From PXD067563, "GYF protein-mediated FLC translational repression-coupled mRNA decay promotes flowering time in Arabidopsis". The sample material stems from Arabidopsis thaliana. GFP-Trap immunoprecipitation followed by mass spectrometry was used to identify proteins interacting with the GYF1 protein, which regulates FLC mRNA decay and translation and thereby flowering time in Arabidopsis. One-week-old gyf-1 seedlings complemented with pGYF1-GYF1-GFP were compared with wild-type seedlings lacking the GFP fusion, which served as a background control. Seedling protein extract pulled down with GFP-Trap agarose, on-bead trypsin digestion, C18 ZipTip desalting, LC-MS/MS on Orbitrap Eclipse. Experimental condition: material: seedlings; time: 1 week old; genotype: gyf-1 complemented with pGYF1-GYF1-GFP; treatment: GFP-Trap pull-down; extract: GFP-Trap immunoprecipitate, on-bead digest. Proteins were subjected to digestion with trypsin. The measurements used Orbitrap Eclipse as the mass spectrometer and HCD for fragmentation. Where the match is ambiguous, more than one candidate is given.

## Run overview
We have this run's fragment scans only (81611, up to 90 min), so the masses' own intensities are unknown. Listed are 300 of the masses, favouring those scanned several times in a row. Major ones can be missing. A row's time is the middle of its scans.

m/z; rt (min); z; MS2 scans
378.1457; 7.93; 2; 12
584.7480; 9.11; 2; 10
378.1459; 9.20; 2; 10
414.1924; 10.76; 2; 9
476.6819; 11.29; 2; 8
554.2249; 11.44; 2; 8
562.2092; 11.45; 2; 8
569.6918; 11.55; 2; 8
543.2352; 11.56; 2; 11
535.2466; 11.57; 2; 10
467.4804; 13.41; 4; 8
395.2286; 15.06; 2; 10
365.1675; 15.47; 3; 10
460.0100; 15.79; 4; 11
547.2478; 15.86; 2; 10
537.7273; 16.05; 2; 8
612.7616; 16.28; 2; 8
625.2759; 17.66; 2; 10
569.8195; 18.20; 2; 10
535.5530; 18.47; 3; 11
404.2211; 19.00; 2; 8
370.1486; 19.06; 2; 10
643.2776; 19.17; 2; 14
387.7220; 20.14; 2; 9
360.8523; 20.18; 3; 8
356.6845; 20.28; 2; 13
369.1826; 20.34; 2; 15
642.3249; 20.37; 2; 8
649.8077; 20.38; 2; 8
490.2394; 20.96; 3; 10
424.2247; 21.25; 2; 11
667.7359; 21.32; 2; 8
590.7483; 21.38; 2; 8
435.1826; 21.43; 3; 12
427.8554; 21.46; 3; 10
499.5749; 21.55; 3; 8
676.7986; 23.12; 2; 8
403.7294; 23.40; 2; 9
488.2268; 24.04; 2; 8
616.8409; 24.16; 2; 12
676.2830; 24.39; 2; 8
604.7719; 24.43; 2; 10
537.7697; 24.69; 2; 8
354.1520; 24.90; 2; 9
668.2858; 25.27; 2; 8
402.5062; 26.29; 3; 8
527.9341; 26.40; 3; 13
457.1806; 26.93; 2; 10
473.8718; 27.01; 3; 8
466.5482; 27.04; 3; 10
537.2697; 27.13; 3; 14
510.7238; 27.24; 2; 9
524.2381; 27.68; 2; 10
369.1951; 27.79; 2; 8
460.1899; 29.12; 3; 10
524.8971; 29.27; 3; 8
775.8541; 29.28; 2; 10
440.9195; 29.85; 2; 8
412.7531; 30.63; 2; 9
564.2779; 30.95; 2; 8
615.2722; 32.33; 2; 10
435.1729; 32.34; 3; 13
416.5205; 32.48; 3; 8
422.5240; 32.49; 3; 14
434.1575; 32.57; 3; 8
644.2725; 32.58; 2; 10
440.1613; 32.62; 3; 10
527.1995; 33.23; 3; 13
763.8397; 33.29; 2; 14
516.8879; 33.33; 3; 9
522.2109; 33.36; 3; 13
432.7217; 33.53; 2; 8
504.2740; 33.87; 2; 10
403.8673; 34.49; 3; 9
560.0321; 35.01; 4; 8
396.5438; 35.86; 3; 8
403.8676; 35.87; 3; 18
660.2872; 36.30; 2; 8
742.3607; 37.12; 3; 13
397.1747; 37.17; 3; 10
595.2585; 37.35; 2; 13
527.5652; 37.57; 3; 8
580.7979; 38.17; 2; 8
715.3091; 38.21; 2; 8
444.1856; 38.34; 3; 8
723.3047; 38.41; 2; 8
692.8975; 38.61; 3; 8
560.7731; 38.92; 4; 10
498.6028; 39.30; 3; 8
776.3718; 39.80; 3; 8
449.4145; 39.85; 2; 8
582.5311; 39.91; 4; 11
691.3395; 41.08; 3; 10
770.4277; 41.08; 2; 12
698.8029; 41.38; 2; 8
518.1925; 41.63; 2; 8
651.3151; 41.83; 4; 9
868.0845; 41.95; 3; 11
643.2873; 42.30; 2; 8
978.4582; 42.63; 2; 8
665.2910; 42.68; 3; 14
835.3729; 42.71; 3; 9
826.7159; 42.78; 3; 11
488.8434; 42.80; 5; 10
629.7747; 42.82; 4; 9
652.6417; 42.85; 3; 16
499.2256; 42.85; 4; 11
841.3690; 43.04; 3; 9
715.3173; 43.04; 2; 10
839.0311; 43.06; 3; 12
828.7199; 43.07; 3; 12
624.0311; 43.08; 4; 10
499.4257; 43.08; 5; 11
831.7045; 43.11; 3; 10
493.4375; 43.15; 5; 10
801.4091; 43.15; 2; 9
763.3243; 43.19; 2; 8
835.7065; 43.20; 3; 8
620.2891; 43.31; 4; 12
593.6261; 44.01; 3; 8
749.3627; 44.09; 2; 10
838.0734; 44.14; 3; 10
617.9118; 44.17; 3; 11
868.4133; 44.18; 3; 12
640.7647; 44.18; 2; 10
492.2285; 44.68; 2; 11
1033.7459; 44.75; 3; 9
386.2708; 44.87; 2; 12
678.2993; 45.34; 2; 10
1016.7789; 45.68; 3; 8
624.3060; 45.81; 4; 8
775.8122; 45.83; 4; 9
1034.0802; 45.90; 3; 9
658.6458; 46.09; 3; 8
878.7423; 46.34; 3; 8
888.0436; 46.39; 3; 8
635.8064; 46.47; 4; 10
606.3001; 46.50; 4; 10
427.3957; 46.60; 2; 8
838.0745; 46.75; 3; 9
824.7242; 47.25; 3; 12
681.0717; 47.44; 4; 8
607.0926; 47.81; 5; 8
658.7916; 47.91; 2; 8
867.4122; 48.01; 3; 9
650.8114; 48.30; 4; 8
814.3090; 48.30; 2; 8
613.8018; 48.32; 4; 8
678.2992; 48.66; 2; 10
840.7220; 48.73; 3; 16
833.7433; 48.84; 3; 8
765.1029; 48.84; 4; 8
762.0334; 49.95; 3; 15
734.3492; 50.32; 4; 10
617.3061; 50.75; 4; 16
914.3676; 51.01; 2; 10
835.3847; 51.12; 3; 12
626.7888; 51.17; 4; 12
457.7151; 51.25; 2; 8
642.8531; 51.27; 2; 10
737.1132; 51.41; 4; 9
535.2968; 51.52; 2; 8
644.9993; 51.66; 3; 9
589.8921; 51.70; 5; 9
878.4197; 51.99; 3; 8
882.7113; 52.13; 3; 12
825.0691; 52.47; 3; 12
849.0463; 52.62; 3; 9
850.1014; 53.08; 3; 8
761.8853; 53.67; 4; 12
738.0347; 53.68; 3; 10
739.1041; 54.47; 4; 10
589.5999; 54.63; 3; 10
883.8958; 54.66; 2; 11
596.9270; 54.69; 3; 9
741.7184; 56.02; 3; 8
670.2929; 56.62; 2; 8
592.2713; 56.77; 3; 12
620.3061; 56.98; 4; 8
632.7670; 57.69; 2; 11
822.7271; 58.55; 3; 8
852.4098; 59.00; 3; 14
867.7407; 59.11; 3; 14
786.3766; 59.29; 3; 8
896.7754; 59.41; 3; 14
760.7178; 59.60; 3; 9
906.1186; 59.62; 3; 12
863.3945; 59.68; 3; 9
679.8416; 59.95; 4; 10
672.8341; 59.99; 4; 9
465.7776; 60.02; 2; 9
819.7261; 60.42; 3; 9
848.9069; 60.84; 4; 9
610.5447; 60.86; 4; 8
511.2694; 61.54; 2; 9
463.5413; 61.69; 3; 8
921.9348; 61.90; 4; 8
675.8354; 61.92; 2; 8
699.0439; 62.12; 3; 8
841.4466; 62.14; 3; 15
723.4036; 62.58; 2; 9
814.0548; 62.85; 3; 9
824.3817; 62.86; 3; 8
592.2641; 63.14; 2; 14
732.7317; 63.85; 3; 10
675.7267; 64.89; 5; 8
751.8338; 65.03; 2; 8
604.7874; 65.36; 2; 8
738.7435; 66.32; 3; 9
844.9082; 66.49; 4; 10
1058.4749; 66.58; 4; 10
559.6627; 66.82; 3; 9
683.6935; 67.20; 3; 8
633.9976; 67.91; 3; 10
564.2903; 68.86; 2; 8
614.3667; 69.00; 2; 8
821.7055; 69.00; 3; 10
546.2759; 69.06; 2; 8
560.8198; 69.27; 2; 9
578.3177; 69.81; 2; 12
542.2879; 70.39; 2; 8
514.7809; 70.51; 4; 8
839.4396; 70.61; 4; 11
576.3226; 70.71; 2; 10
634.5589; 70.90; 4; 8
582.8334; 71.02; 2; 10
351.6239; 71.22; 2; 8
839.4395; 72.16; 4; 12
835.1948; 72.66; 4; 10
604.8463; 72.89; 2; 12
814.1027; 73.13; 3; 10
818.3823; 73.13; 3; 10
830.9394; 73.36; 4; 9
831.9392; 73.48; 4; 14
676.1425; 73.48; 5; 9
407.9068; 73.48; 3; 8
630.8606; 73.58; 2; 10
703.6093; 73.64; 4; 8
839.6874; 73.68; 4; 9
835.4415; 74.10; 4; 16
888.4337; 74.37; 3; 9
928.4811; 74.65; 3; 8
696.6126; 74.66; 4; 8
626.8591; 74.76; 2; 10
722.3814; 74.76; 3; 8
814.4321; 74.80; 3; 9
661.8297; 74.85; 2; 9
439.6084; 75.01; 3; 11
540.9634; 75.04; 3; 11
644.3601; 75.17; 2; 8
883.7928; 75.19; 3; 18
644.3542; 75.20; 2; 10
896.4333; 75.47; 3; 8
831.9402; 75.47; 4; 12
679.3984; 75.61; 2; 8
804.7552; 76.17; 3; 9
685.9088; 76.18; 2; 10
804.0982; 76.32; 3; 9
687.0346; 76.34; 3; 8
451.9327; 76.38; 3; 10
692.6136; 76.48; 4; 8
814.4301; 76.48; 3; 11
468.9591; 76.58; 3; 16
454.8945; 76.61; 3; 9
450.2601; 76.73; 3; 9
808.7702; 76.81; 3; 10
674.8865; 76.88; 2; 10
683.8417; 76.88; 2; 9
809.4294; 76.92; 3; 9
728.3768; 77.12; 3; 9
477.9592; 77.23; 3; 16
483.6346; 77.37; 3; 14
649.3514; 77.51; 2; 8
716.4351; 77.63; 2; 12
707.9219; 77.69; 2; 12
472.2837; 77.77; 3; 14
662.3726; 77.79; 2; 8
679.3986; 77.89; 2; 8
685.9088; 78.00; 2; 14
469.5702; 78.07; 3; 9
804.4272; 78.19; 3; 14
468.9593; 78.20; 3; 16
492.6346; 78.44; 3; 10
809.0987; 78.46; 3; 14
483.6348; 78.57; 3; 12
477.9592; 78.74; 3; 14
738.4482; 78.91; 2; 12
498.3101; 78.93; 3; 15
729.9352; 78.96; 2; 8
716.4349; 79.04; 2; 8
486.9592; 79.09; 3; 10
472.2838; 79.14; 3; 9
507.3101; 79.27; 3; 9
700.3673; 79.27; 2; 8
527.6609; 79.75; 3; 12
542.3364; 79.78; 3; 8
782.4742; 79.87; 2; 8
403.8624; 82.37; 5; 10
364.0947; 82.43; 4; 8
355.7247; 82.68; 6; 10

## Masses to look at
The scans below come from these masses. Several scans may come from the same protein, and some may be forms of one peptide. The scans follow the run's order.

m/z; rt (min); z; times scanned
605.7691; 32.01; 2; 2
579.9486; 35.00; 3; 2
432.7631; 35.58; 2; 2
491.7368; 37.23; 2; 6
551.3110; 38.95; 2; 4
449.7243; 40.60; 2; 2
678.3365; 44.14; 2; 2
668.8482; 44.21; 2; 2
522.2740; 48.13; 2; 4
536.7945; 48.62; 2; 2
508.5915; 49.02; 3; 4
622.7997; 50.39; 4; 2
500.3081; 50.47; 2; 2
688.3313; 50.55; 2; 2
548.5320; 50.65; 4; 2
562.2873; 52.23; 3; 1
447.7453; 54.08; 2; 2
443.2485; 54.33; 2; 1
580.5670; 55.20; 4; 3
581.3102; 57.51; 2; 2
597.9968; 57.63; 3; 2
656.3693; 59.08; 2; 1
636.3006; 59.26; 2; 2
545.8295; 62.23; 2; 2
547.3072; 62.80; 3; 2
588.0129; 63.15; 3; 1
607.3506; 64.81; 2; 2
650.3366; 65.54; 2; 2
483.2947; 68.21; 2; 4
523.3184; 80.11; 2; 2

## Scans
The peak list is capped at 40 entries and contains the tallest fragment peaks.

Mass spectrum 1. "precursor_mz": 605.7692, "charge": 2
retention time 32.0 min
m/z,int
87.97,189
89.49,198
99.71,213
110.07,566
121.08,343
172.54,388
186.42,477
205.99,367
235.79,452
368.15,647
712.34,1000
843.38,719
Putative peptide: TEHMFFGADR
Match probability: 60%
Runners-up: none of these (confidence 40%)
Fragment ions: imm H at 110.07, b3 at 368.15, y6 at 712.34, y7 at 843.38

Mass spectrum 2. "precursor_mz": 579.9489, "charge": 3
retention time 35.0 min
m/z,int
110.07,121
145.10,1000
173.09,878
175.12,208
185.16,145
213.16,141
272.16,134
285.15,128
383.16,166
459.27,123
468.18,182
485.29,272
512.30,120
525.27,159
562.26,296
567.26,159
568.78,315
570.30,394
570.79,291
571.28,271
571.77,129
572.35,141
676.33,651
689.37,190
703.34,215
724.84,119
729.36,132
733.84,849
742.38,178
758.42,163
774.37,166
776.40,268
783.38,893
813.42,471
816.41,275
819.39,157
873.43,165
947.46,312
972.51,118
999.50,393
Putative peptide: TAVDSGAHWATESLHR
Match probability: 99%
Runners-up: none
Fragment ions: imm H at 110.07, a2 at 145.10, b2 at 173.09, y1 at 175.12, b3 at 272.16, y4 at 512.30, y9++ at 568.78, y12++ at 676.33, y13-H2O++ at 724.84, y13++ at 733.84, y6 at 742.38, y14-H2O++ at 774.37, y14++ at 783.38, y7 at 813.42, y8 at 999.50
Probably co-isolated: QGVDADINGLR, 2+, precursor 579.30. Ions: b3 at 285.15, y4 at 459.27, y5 at 572.35, y7 at 758.42, y9 at 972.51

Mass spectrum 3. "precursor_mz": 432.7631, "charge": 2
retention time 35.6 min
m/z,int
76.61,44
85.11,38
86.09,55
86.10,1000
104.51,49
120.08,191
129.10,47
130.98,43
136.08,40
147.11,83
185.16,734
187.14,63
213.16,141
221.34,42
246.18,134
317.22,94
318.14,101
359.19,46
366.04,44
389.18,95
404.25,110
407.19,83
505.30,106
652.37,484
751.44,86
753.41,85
Putative peptide: LVFTSAVK
Match probability: 99%
Runners-up: none
Fragment ions: imm L/I at 86.10, imm F at 120.08, y1-H2O at 129.10, y1 at 147.11, a2 at 185.16, b2 at 213.16, y2 at 246.18, y3 at 317.22, TSAV internal at 359.19, y4 at 404.25, FTSA internal at 407.19, y5 at 505.30, y6 at 652.37, y7 at 751.44

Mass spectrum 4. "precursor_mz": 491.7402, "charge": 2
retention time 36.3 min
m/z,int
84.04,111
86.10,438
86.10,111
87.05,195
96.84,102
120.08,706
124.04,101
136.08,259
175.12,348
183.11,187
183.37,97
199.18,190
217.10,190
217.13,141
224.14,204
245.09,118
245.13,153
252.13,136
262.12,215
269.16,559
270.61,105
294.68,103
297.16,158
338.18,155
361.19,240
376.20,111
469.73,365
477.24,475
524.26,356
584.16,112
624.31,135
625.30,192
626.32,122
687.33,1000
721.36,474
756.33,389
Putative peptide: FNPFTGSGR
Match probability: 99%
Runners-up: none
Fragment ions: imm N at 87.05, imm F at 120.08, y1 at 175.12, b2-NH3 at 245.09, b2 at 262.12, y7++ at 361.19, y4 at 376.20, y5 at 477.24, y6 at 624.31, y7 at 721.36

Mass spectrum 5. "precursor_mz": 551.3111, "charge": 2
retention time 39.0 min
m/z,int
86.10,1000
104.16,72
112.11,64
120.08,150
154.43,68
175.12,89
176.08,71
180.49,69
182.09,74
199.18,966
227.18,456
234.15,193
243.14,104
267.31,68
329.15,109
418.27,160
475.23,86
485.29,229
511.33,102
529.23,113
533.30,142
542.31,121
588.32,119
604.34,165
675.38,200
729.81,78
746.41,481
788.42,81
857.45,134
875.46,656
Putative peptide: LLEAAADAISK
Match probability: 99%
Runners-up: none
Fragment ions: imm L/I at 86.10, a2 at 199.18, b2 at 227.18, y2 at 234.15, AAAD internal at 329.15, y4 at 418.27, y5 at 533.30, parent-H2O++ at 542.31, y6 at 604.34, y7 at 675.38, y8 at 746.41, y9-H2O at 857.45, y9 at 875.46

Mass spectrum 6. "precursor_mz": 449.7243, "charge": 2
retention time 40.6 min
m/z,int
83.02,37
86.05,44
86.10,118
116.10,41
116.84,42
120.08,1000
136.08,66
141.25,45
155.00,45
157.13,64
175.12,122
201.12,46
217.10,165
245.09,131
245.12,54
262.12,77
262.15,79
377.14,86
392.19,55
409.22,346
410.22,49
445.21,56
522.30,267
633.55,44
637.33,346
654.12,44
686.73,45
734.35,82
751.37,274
Putative peptide: FNDIFSR
Match probability: 99%
Runners-up: none
Fragment ions: imm L/I at 86.10, imm F at 120.08, y1 at 175.12, b2-NH3 at 245.09, y2-NH3 at 245.12, b2 at 262.12, y2 at 262.15, b3 at 377.14, y3-NH3 at 392.19, y3 at 409.22, y4 at 522.30, y5 at 637.33, y6-NH3 at 734.35, y6 at 751.37

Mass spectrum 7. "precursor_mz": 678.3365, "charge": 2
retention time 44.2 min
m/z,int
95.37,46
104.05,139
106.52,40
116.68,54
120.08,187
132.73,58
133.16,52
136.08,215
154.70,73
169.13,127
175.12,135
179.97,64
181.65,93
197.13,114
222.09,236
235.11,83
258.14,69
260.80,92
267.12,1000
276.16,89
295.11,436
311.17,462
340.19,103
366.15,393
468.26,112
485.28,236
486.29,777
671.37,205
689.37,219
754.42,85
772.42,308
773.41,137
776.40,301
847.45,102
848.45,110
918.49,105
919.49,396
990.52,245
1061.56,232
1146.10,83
Putative peptide: MYAAFTGQPLEK
Match probability: 99%
Runners-up: none
Fragment ions: imm M at 104.05, imm F at 120.08, imm Y at 136.08, YA internal at 235.11, a2 at 267.12, y2 at 276.16, b2 at 295.11, PLE internal at 340.19, b3 at 366.15, y4 at 486.29, y6 at 671.37, y7 at 772.42, y8 at 919.49, y9 at 990.52, y10 at 1061.56

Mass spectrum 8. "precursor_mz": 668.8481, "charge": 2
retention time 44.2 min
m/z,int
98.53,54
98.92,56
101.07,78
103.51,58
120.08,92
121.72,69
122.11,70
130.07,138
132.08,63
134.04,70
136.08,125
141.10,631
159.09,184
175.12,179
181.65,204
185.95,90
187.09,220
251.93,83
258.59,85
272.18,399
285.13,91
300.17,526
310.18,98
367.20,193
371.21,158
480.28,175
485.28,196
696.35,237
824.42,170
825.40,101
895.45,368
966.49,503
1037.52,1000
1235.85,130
Putative peptide: LWAAAQSEIGYK
Match probability: 99%
Runners-up: none
Fragment ions: imm Q at 101.07, imm Y at 136.08, imm W at 159.09, a2 at 272.18, b2 at 300.17, y2 at 310.18, y3 at 367.20, b3 at 371.21, y4 at 480.28, y6 at 696.35, y7 at 824.42, y8 at 895.45, y9 at 966.49, y10 at 1037.52

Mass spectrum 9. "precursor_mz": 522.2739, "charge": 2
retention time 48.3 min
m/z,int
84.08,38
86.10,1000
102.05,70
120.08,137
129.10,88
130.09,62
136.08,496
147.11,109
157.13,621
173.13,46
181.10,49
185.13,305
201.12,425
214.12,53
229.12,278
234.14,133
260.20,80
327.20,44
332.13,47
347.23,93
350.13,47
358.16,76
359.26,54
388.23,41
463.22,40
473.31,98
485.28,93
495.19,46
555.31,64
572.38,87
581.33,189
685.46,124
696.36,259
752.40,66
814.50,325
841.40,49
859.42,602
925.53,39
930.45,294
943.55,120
Putative peptide: LAYDSFLSK
Match probability: 99%
Runners-up: none
Fragment ions: imm K-NH3 at 84.08, imm L/I at 86.10, imm F at 120.08, y1-H2O at 129.10, y1-NH3 at 130.09, imm Y at 136.08, y1 at 147.11, a2 at 157.13, LS-CO internal at 173.13, b2 at 185.13, LS internal at 201.12, y2 at 234.14, y3 at 347.23, AYD internal at 350.13, b4 at 463.22, y5 at 581.33, y6 at 696.36, y7-H2O at 841.40, y7 at 859.42, y8 at 930.45
Probably co-isolated: VEELVNVLK, 2+, precursor 521.81. Ions: b2 at 229.12, y2 at 260.20, b3 at 358.16, y3 at 359.26, y4 at 473.31, y5 at 572.38, y6 at 685.46, y7 at 814.50, y8 at 943.55

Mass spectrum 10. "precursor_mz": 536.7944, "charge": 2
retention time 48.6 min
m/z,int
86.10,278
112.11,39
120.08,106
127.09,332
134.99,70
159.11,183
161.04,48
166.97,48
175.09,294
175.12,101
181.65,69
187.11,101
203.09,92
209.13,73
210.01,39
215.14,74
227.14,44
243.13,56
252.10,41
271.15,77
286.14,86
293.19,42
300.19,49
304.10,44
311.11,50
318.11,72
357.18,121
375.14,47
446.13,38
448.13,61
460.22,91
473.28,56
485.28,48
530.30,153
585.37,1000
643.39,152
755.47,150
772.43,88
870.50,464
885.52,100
Putative peptide: AMDGLPVTIR
Match probability: 99%
Runners-up: none
Fragment ions: imm L/I at 86.10, a2 at 175.09, y1 at 175.12, b2 at 203.09, TI internal at 215.14, DGL internal at 286.14, y5++ at 293.19, MDG internal at 304.10, b3 at 318.11, b4 at 375.14, y5 at 585.37, y7 at 755.47, y8 at 870.50
Probably co-isolated: SVLELGAGIGR, 2+, precursor 536.31. Ions: b2 at 187.11, b3 at 300.19, y5 at 473.28, y6 at 530.30, y7 at 643.39, y8 at 772.43, y9 at 885.52

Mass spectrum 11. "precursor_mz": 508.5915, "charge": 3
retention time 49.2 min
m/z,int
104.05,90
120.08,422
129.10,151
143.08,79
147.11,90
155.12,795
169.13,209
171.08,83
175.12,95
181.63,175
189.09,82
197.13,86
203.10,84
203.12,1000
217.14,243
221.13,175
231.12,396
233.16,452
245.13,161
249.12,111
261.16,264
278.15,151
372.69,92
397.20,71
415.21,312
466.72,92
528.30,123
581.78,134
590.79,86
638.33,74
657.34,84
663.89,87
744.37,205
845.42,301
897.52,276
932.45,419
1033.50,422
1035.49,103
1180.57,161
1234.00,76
Putative peptide: VMLFTSTSEIHMK
Match probability: 99%
Runners-up: none
Fragment ions: imm M at 104.05, imm F at 120.08, y1-H2O at 129.10, y1 at 147.11, TS-H2O internal at 171.08, TS internal at 189.09, a2 at 203.12, ML-CO internal at 217.14, FT-CO internal at 221.13, b2 at 231.12, LF-CO internal at 233.16, ML internal at 245.13, FT internal at 249.12, LF internal at 261.16, y2 at 278.15, y6++ at 372.69, y3-H2O at 397.20, y3 at 415.21, y4 at 528.30, y10-H2O++ at 581.78, y10++ at 590.79, y5 at 657.34, y6 at 744.37, y7 at 845.42, y8 at 932.45, y9 at 1033.50, y10 at 1180.57

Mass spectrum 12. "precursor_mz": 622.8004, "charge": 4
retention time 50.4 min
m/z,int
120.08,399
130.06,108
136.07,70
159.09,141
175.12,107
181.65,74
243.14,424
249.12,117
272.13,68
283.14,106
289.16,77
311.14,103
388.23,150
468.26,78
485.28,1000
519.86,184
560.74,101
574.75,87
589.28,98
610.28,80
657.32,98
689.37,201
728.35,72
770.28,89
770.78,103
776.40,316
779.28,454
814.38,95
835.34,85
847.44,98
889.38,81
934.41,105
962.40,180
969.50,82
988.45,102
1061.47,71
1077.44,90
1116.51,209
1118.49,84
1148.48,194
Putative peptide: no reliable match

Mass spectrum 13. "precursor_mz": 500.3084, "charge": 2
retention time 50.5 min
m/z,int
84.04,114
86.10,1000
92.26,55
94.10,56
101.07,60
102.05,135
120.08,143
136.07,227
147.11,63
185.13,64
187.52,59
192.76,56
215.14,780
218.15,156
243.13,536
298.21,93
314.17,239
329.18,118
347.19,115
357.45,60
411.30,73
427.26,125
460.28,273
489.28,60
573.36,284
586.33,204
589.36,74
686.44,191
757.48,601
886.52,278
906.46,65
Putative peptide: LEALLLEAK
Match probability: 99%
Runners-up: none
Fragment ions: imm E-H2O at 84.04, imm L/I at 86.10, imm E at 102.05, y1 at 147.11, AL internal at 185.13, a2 at 215.14, y2 at 218.15, b2 at 243.13, ALL internal at 298.21, b3 at 314.17, y3-H2O at 329.18, y3 at 347.19, ALLL internal at 411.30, b4 at 427.26, y4 at 460.28, y5 at 573.36, y6 at 686.44, y7 at 757.48, y8 at 886.52

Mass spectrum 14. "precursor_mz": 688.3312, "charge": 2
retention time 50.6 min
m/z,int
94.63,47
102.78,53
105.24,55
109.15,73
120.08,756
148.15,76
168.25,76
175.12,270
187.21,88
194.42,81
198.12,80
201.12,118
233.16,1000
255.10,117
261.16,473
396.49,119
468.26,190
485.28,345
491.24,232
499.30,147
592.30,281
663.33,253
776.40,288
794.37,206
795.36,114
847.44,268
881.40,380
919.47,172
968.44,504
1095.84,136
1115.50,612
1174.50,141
Putative peptide: LFFSSMATGTGEK
Match probability: 99%
Runners-up: none
Fragment ions: imm F at 120.08, a2 at 233.16, b2 at 261.16, y5 at 491.24, y6 at 592.30, y7 at 663.33, y8 at 794.37, y9 at 881.40, y10 at 968.44, y11 at 1115.50

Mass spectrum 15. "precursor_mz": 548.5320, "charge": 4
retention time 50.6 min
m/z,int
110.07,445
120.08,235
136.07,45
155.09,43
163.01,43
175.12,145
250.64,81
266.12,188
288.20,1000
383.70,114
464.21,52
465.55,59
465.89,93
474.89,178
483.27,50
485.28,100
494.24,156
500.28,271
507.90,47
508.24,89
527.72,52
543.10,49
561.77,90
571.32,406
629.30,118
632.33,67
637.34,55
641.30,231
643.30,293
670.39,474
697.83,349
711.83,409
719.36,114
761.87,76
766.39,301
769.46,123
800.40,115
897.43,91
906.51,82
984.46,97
Putative peptide: HQIDFLSSHGYHVVAPDLR
Match probability: 99%
Runners-up: none
Fragment ions: imm H at 110.07, imm F at 120.08, imm Y at 136.07, y1 at 175.12, y4++ at 250.64, b2 at 266.12, y2 at 288.20, b12+++ at 474.89, b4 at 494.24, y4 at 500.28, b10++ at 561.77, y5 at 571.32, y11++ at 632.33, b5 at 641.30, b11++ at 643.30, y6 at 670.39, b12++ at 711.83, y13++ at 719.36, y7 at 769.46, y8 at 906.51

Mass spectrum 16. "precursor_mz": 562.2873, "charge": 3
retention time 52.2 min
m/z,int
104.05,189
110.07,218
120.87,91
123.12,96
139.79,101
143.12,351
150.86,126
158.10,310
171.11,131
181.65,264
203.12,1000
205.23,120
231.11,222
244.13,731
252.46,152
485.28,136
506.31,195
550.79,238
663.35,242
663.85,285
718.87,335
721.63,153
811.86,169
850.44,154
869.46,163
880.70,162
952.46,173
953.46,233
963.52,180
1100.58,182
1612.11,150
Putative peptide: MVEPQHLDQLLHPQ
Match probability: 90%
Runners-up: none
Fragment ions: imm M at 104.05, imm H at 110.07, a2 at 203.12, b2 at 231.11, y2 at 244.13, y9++ at 550.79, y11++ at 663.35, y11++ isotope at 663.85, y12-H2O++ at 718.87, y7 at 850.44, y8 at 963.52, y9 at 1100.58

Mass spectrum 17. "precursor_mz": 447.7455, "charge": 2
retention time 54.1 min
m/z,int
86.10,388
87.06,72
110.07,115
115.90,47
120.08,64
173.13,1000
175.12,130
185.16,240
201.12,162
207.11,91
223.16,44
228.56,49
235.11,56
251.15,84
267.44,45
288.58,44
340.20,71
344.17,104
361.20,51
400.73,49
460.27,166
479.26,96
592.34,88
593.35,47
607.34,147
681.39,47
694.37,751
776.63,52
Putative peptide: SISFVWR
Match probability: 95%
Runners-up: SLSFVWR (confidence 5%)
Fragment ions for the first candidate: imm L/I at 86.10, imm F at 120.08, a2 at 173.13, y1 at 175.12, b2 at 201.12, SF-CO internal at 207.11, SF internal at 235.11, y2-NH3 at 344.17, y2 at 361.20, y3 at 460.27, y4 at 607.34, y5 at 694.37

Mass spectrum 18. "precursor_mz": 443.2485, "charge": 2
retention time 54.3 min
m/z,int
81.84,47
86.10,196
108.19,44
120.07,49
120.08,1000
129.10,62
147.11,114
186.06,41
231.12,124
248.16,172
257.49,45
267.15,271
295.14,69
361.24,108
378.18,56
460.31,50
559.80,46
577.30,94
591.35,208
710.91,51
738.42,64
Putative peptide: FFMVLTK
Match probability: 99%
Runners-up: none
Fragment ions: imm L/I at 86.10, imm F at 120.08, y1-H2O at 129.10, y1 at 147.11, MV internal at 231.12, y2 at 248.16, a2 at 267.15, b2 at 295.14, y3 at 361.24, FMV internal at 378.18, y4 at 460.31, y5 at 591.35, y6 at 738.42

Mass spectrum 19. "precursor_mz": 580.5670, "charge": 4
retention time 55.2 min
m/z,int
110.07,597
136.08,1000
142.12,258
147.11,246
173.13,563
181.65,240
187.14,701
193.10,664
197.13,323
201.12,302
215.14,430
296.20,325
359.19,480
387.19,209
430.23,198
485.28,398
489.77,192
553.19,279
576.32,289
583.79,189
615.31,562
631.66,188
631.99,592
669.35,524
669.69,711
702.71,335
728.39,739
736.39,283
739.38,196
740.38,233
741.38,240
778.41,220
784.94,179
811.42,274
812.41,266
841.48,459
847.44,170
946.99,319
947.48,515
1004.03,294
Putative peptide: ITVLGGSHGGFLTTHLIGQAPDK
Match probability: 90%
Runners-up: none
Fragment ions: imm H at 110.07, y1 at 147.11, TV-CO internal at 173.13, a2 at 187.14, b2-H2O at 197.13, TV internal at 201.12, b2 at 215.14, b3-H2O at 296.20, y3 at 359.19, y4 at 430.23, y9++ at 489.77, y6 at 615.31, y19+++ at 631.66, y20+++ at 669.35, y20+++ isotope at 669.69, y7 at 728.39, y8 at 841.48, y19++ at 946.99, y19++ isotope at 947.48

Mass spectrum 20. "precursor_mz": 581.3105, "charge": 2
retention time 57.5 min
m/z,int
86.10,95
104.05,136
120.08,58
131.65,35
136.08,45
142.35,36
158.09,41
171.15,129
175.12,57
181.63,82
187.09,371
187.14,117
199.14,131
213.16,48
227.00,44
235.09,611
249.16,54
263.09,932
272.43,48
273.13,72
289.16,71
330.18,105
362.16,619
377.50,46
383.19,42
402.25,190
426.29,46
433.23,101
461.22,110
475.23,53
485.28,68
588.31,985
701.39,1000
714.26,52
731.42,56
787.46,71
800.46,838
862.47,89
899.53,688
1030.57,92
Putative peptide: MMVVLGELGGR
Match probability: 99%
Runners-up: none
Fragment ions: imm L/I at 86.10, imm M at 104.05, y1-NH3 at 158.09, VV-CO internal at 171.15, y1 at 175.12, VV internal at 199.14, VL internal at 213.16, a2 at 235.09, b2 at 263.09, y3 at 289.16, MVV internal at 330.18, b3 at 362.16, y4 at 402.25, b4 at 461.22, y6 at 588.31, y7 at 701.39, y8 at 800.46, y9 at 899.53, y10 at 1030.57

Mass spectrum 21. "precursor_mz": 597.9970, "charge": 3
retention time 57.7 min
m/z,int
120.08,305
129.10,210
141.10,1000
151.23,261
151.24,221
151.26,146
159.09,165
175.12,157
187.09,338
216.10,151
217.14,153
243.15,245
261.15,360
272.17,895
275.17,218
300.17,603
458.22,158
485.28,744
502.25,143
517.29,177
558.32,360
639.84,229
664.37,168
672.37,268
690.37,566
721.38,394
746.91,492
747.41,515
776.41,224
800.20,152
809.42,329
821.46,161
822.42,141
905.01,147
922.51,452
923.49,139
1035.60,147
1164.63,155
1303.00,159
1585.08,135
Putative peptide: LWITNEIIHNPTVNK
Match probability: 99%
Runners-up: none
Fragment ions: y1-H2O at 129.10, imm W at 159.09, TN internal at 216.10, y2-H2O at 243.15, y2 at 261.15, a2 at 272.17, b2 at 300.17, ITNE internal at 458.22, y5 at 558.32, y11++ at 639.84, y6 at 672.37, y12++ at 690.37, y13++ at 746.91, y13++ isotope at 747.41, y7 at 809.42, y8 at 922.51, y9 at 1035.60, y10 at 1164.63

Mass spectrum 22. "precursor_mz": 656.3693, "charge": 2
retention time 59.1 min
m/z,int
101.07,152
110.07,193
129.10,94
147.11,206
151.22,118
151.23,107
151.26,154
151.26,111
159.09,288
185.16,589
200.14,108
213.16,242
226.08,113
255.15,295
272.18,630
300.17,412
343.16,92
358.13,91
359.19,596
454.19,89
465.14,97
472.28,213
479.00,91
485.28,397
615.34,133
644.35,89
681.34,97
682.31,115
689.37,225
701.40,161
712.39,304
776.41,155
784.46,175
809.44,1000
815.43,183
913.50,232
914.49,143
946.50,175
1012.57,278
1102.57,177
Putative peptide: WLVEGGVVLPDK
Match probability: 99%
Runners-up: none
Fragment ions: y1-H2O at 129.10, y1 at 147.11, imm W at 159.09, a2 at 272.18, b2 at 300.17, VEGG internal at 343.16, y3 at 359.19, y4 at 472.28, y8 at 784.46, y9 at 913.50, y10 at 1012.57

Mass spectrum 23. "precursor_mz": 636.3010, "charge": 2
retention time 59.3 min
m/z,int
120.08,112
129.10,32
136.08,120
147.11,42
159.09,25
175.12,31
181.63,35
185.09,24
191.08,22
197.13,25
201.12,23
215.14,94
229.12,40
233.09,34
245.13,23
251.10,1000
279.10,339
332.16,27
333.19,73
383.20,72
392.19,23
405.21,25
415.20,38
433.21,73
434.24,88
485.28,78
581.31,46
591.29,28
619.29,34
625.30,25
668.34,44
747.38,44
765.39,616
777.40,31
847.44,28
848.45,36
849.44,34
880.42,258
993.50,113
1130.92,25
Putative peptide: DYIDPSFTWK
Match probability: 99%
Runners-up: none
Fragment ions: imm F at 120.08, y1-H2O at 129.10, imm Y at 136.08, y1 at 147.11, imm W at 159.09, PS internal at 185.09, ID-CO internal at 201.12, ID internal at 229.12, a2 at 251.10, b2 at 279.10, PSF internal at 332.16, y2 at 333.19, y6++ at 383.20, b3 at 392.19, PSFT internal at 433.21, y3 at 434.24, y4 at 581.31, PSFTW internal at 619.29, y5 at 668.34, y6-H2O at 747.38, y6 at 765.39, y7 at 880.42, y8 at 993.50

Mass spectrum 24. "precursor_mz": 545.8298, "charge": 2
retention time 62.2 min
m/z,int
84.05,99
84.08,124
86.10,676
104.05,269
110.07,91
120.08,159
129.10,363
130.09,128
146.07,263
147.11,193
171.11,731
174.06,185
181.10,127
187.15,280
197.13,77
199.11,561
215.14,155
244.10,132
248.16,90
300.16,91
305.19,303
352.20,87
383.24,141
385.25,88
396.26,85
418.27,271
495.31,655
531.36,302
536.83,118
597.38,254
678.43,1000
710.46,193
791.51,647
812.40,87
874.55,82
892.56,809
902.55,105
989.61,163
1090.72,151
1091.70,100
Putative peptide: TPTLFLLGTK
Match probability: 99%
Runners-up: none
Fragment ions: imm K-NH3 at 84.08, imm L/I at 86.10, imm F at 120.08, y1-H2O at 129.10, y1-NH3 at 130.09, y1 at 147.11, a2 at 171.11, b2-H2O at 181.10, TL-CO internal at 187.15, TL-H2O internal at 197.13, b2 at 199.11, TL internal at 215.14, y2 at 248.16, b3 at 300.16, y3 at 305.19, LLGT internal at 385.25, y7++ at 396.26, y4 at 418.27, y9++ at 495.31, y5 at 531.36, parent-H2O++ at 536.83, y6 at 678.43, y7 at 791.51, y8-H2O at 874.55, y8 at 892.56, y9 at 989.61

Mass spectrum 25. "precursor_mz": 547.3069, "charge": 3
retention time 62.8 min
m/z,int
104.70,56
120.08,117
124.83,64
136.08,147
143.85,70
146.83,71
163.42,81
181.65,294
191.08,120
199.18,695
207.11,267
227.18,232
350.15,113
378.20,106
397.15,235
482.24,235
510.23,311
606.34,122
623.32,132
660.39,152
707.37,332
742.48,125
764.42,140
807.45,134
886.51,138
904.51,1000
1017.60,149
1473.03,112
Putative peptide: ILSDGHLPFIGLTEK
Match probability: 90%
Runners-up: none
Fragment ions: imm F at 120.08, a2 at 199.18, b2 at 227.18, SDGH internal at 397.15, y11++ at 606.34, b6 at 623.32, y6 at 660.39, y13++ at 707.37, y7 at 807.45, y8-H2O at 886.51, y8 at 904.51, y9 at 1017.60

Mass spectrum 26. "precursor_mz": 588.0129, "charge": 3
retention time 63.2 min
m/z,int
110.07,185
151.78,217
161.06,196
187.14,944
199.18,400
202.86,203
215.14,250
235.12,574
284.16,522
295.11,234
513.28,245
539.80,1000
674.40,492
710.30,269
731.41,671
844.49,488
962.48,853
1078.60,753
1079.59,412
Putative peptide: LSTLLGVPHIATGDLVR
Match probability: 90%
Runners-up: none
Fragment ions: imm H at 110.07, TL-CO internal at 187.14, TL internal at 215.14, PH internal at 235.12, b3-H2O at 284.16, y10++ at 539.80, y13++ at 674.40, y7 at 731.41, y8 at 844.49, y10 at 1078.60

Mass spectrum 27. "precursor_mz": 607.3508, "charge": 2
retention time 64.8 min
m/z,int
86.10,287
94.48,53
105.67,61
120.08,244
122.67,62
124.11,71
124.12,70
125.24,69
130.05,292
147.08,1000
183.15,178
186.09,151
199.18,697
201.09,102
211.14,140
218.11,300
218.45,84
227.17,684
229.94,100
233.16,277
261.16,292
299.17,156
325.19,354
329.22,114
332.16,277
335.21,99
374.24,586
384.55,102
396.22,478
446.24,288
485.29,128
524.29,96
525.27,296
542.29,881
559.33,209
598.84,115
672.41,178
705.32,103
Putative peptide: IIFIGQPINAQ
Match probability: 99%
Runners-up: none
Fragment ions: imm L/I at 86.10, imm F at 120.08, y1-NH3 at 130.05, y1 at 147.08, PI-CO internal at 183.15, GQ internal at 186.09, a2 at 199.18, y2-NH3 at 201.09, PI internal at 211.14, y2 at 218.11, b2 at 227.17, IF-CO internal at 233.16, IF internal at 261.16, IGQ internal at 299.17, PIN internal at 325.19, y3 at 332.16, b3 at 374.24, IGQP internal at 396.22, FIGQ internal at 446.24, y5-NH3 at 525.27, y5 at 542.29, parent-NH3++ at 598.84, b6 at 672.41

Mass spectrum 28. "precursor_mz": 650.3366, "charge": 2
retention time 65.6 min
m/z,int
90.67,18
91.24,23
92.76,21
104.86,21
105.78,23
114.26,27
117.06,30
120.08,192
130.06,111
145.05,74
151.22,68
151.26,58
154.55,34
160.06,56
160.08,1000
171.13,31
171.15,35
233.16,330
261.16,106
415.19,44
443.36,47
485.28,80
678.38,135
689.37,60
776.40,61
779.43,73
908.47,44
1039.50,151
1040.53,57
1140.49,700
Putative peptide: FIMETPFSLSK
Match probability: 90%
Runners-up: none
Fragment ions: imm F at 120.08, a2 at 233.16, b2 at 261.16, y6 at 678.38, y7 at 779.43, y8 at 908.47, y9 at 1039.50

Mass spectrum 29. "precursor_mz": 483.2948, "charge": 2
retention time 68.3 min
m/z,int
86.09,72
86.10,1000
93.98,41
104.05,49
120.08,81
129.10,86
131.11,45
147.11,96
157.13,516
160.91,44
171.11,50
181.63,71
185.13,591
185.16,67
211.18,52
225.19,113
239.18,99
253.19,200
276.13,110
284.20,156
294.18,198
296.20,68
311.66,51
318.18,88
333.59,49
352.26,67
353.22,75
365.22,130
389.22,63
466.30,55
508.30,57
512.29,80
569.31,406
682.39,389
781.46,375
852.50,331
Putative peptide: IAVLGFAFK
Match probability: 99%
Runners-up: none
Fragment ions: imm L/I at 86.10, imm F at 120.08, y1-H2O at 129.10, y1 at 147.11, a2 at 157.13, AV internal at 171.11, b2 at 185.13, GFA internal at 276.13, b3 at 284.20, y2 at 294.18, LGF internal at 318.18, y3 at 365.22, LGFA internal at 389.22, y4 at 512.29, y5 at 569.31, y6 at 682.39, y7 at 781.46, y8 at 852.50

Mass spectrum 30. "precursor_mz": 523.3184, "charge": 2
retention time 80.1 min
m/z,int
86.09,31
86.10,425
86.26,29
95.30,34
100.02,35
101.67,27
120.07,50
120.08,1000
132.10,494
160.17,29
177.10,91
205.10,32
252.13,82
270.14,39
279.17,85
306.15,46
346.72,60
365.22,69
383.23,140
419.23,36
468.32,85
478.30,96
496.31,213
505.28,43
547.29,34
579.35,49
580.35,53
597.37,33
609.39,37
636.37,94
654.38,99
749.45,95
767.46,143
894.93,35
Putative peptide: IPATIITGFL
Match probability: 99%
Runners-up: none
Fragment ions: imm L/I at 86.10, imm F at 120.08, y1 at 132.10, GF-CO internal at 177.10, GF internal at 205.10, y2 at 279.17, TGF internal at 306.15, b4-H2O at 365.22, b4 at 383.23, y4-H2O at 419.23, a5 at 468.32, b5-H2O at 478.30, b5 at 496.31, b8-H2O at 749.45, b8 at 767.46

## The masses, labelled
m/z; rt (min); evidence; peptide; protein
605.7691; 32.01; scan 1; TEHMFFGADR (uncertain); PPDK, if the peptide is right
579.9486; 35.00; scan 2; TAVDSGAHWATESLHR; AARE
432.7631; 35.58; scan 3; LVFTSAVK; SBT1.6
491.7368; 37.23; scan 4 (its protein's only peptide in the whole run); FNPFTGSGR; hypothetical protein (A0A7G2F3Z3) (rests on one peptide)
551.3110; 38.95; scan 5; LLEAAADAISK; At1g31730
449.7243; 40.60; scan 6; FNDIFSR; MAM3
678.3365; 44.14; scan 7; MYAAFTGQPLEK; CLPP6
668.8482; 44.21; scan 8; LWAAAQSEIGYK; At2g24580
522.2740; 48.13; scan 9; LAYDSFLSK; PGL3
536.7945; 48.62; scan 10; AMDGLPVTIR; PPDK
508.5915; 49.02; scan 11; VMLFTSTSEIHMK; MAM3
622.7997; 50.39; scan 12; unassigned; -
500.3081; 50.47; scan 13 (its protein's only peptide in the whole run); LEALLLEAK; ER membrane protein complex subunit 2 (A0A5S9Y8E3) (rests on one peptide)
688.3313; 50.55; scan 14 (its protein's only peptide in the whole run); LFFSSMATGTGEK; PPOX2 (rests on one peptide)
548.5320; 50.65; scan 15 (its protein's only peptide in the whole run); HQIDFLSSHGYHVVAPDLR; soluble epoxide hydrolase (A0A7G2ERS0) (rests on one peptide)
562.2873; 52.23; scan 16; MVEPQHLDQLLHPQ; PPDK
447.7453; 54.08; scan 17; SISFVWR; NUP160 (or a close relative)
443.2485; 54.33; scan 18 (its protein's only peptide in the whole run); FFMVLTK; IMB4 (rests on one peptide)
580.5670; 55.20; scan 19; ITVLGGSHGGFLTTHLIGQAPDK; AARE
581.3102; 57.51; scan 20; MMVVLGELGGR; ACLB-2
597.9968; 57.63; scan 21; LWITNEIIHNPTVNK; ISPH
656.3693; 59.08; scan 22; WLVEGGVVLPDK; PRMT11
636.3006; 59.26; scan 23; DYIDPSFTWK; NRS/ER
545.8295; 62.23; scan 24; TPTLFLLGTK; AARE
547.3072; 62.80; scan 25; ILSDGHLPFIGLTEK; NUP160
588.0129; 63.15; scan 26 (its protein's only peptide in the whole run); LSTLLGVPHIATGDLVR; ADK (rests on one peptide)
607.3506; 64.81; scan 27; IIFIGQPINAQ; CLPP6
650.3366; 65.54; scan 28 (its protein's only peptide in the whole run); FIMETPFSLSK; GLCNAC1PUT2 (rests on one peptide)
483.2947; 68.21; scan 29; IAVLGFAFK; UGD2 (or a close relative)
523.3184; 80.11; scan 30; IPATIITGFL; CobW C-terminal domain-containing protein (A0A654ESB2)

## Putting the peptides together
- Scans 2, 19 and 24: 3 peptides of Acylamino-acid-releasing enzyme (AARE, Q84LM4). These scans cover residues 331-346, 612-634 and 697-706 of its 764 residues.
- Scans 6 and 11: 2 peptides of Methylthioalkylmalate synthase 3, chloroplastic (MAM3, Q9FN52). These scans cover residues 185-197 and 448-454 of its 503 residues.
- Scans 7 and 27: 2 peptides of ATP-dependent Clp protease proteolytic subunit 6, chloroplastic (CLPP6, Q9SAA2). These scans cover residues 106-116 and 230-241 of its 271 residues.
- Scans 10 and 16: 2 peptides of Pyruvate, phosphate dikinase 1, chloroplastic (PPDK, O23404). These scans cover residues 457-470 and 698-707 of its 963 residues. Scan 1 may belong here too.
- Scans 17 and 25: 2 peptides of Nuclear pore complex protein NUP160 (NUP160, Q9C811). These scans cover residues 69-75 and 1076-1090 of its 1495 residues. 1 of the peptides could also come from a close relative.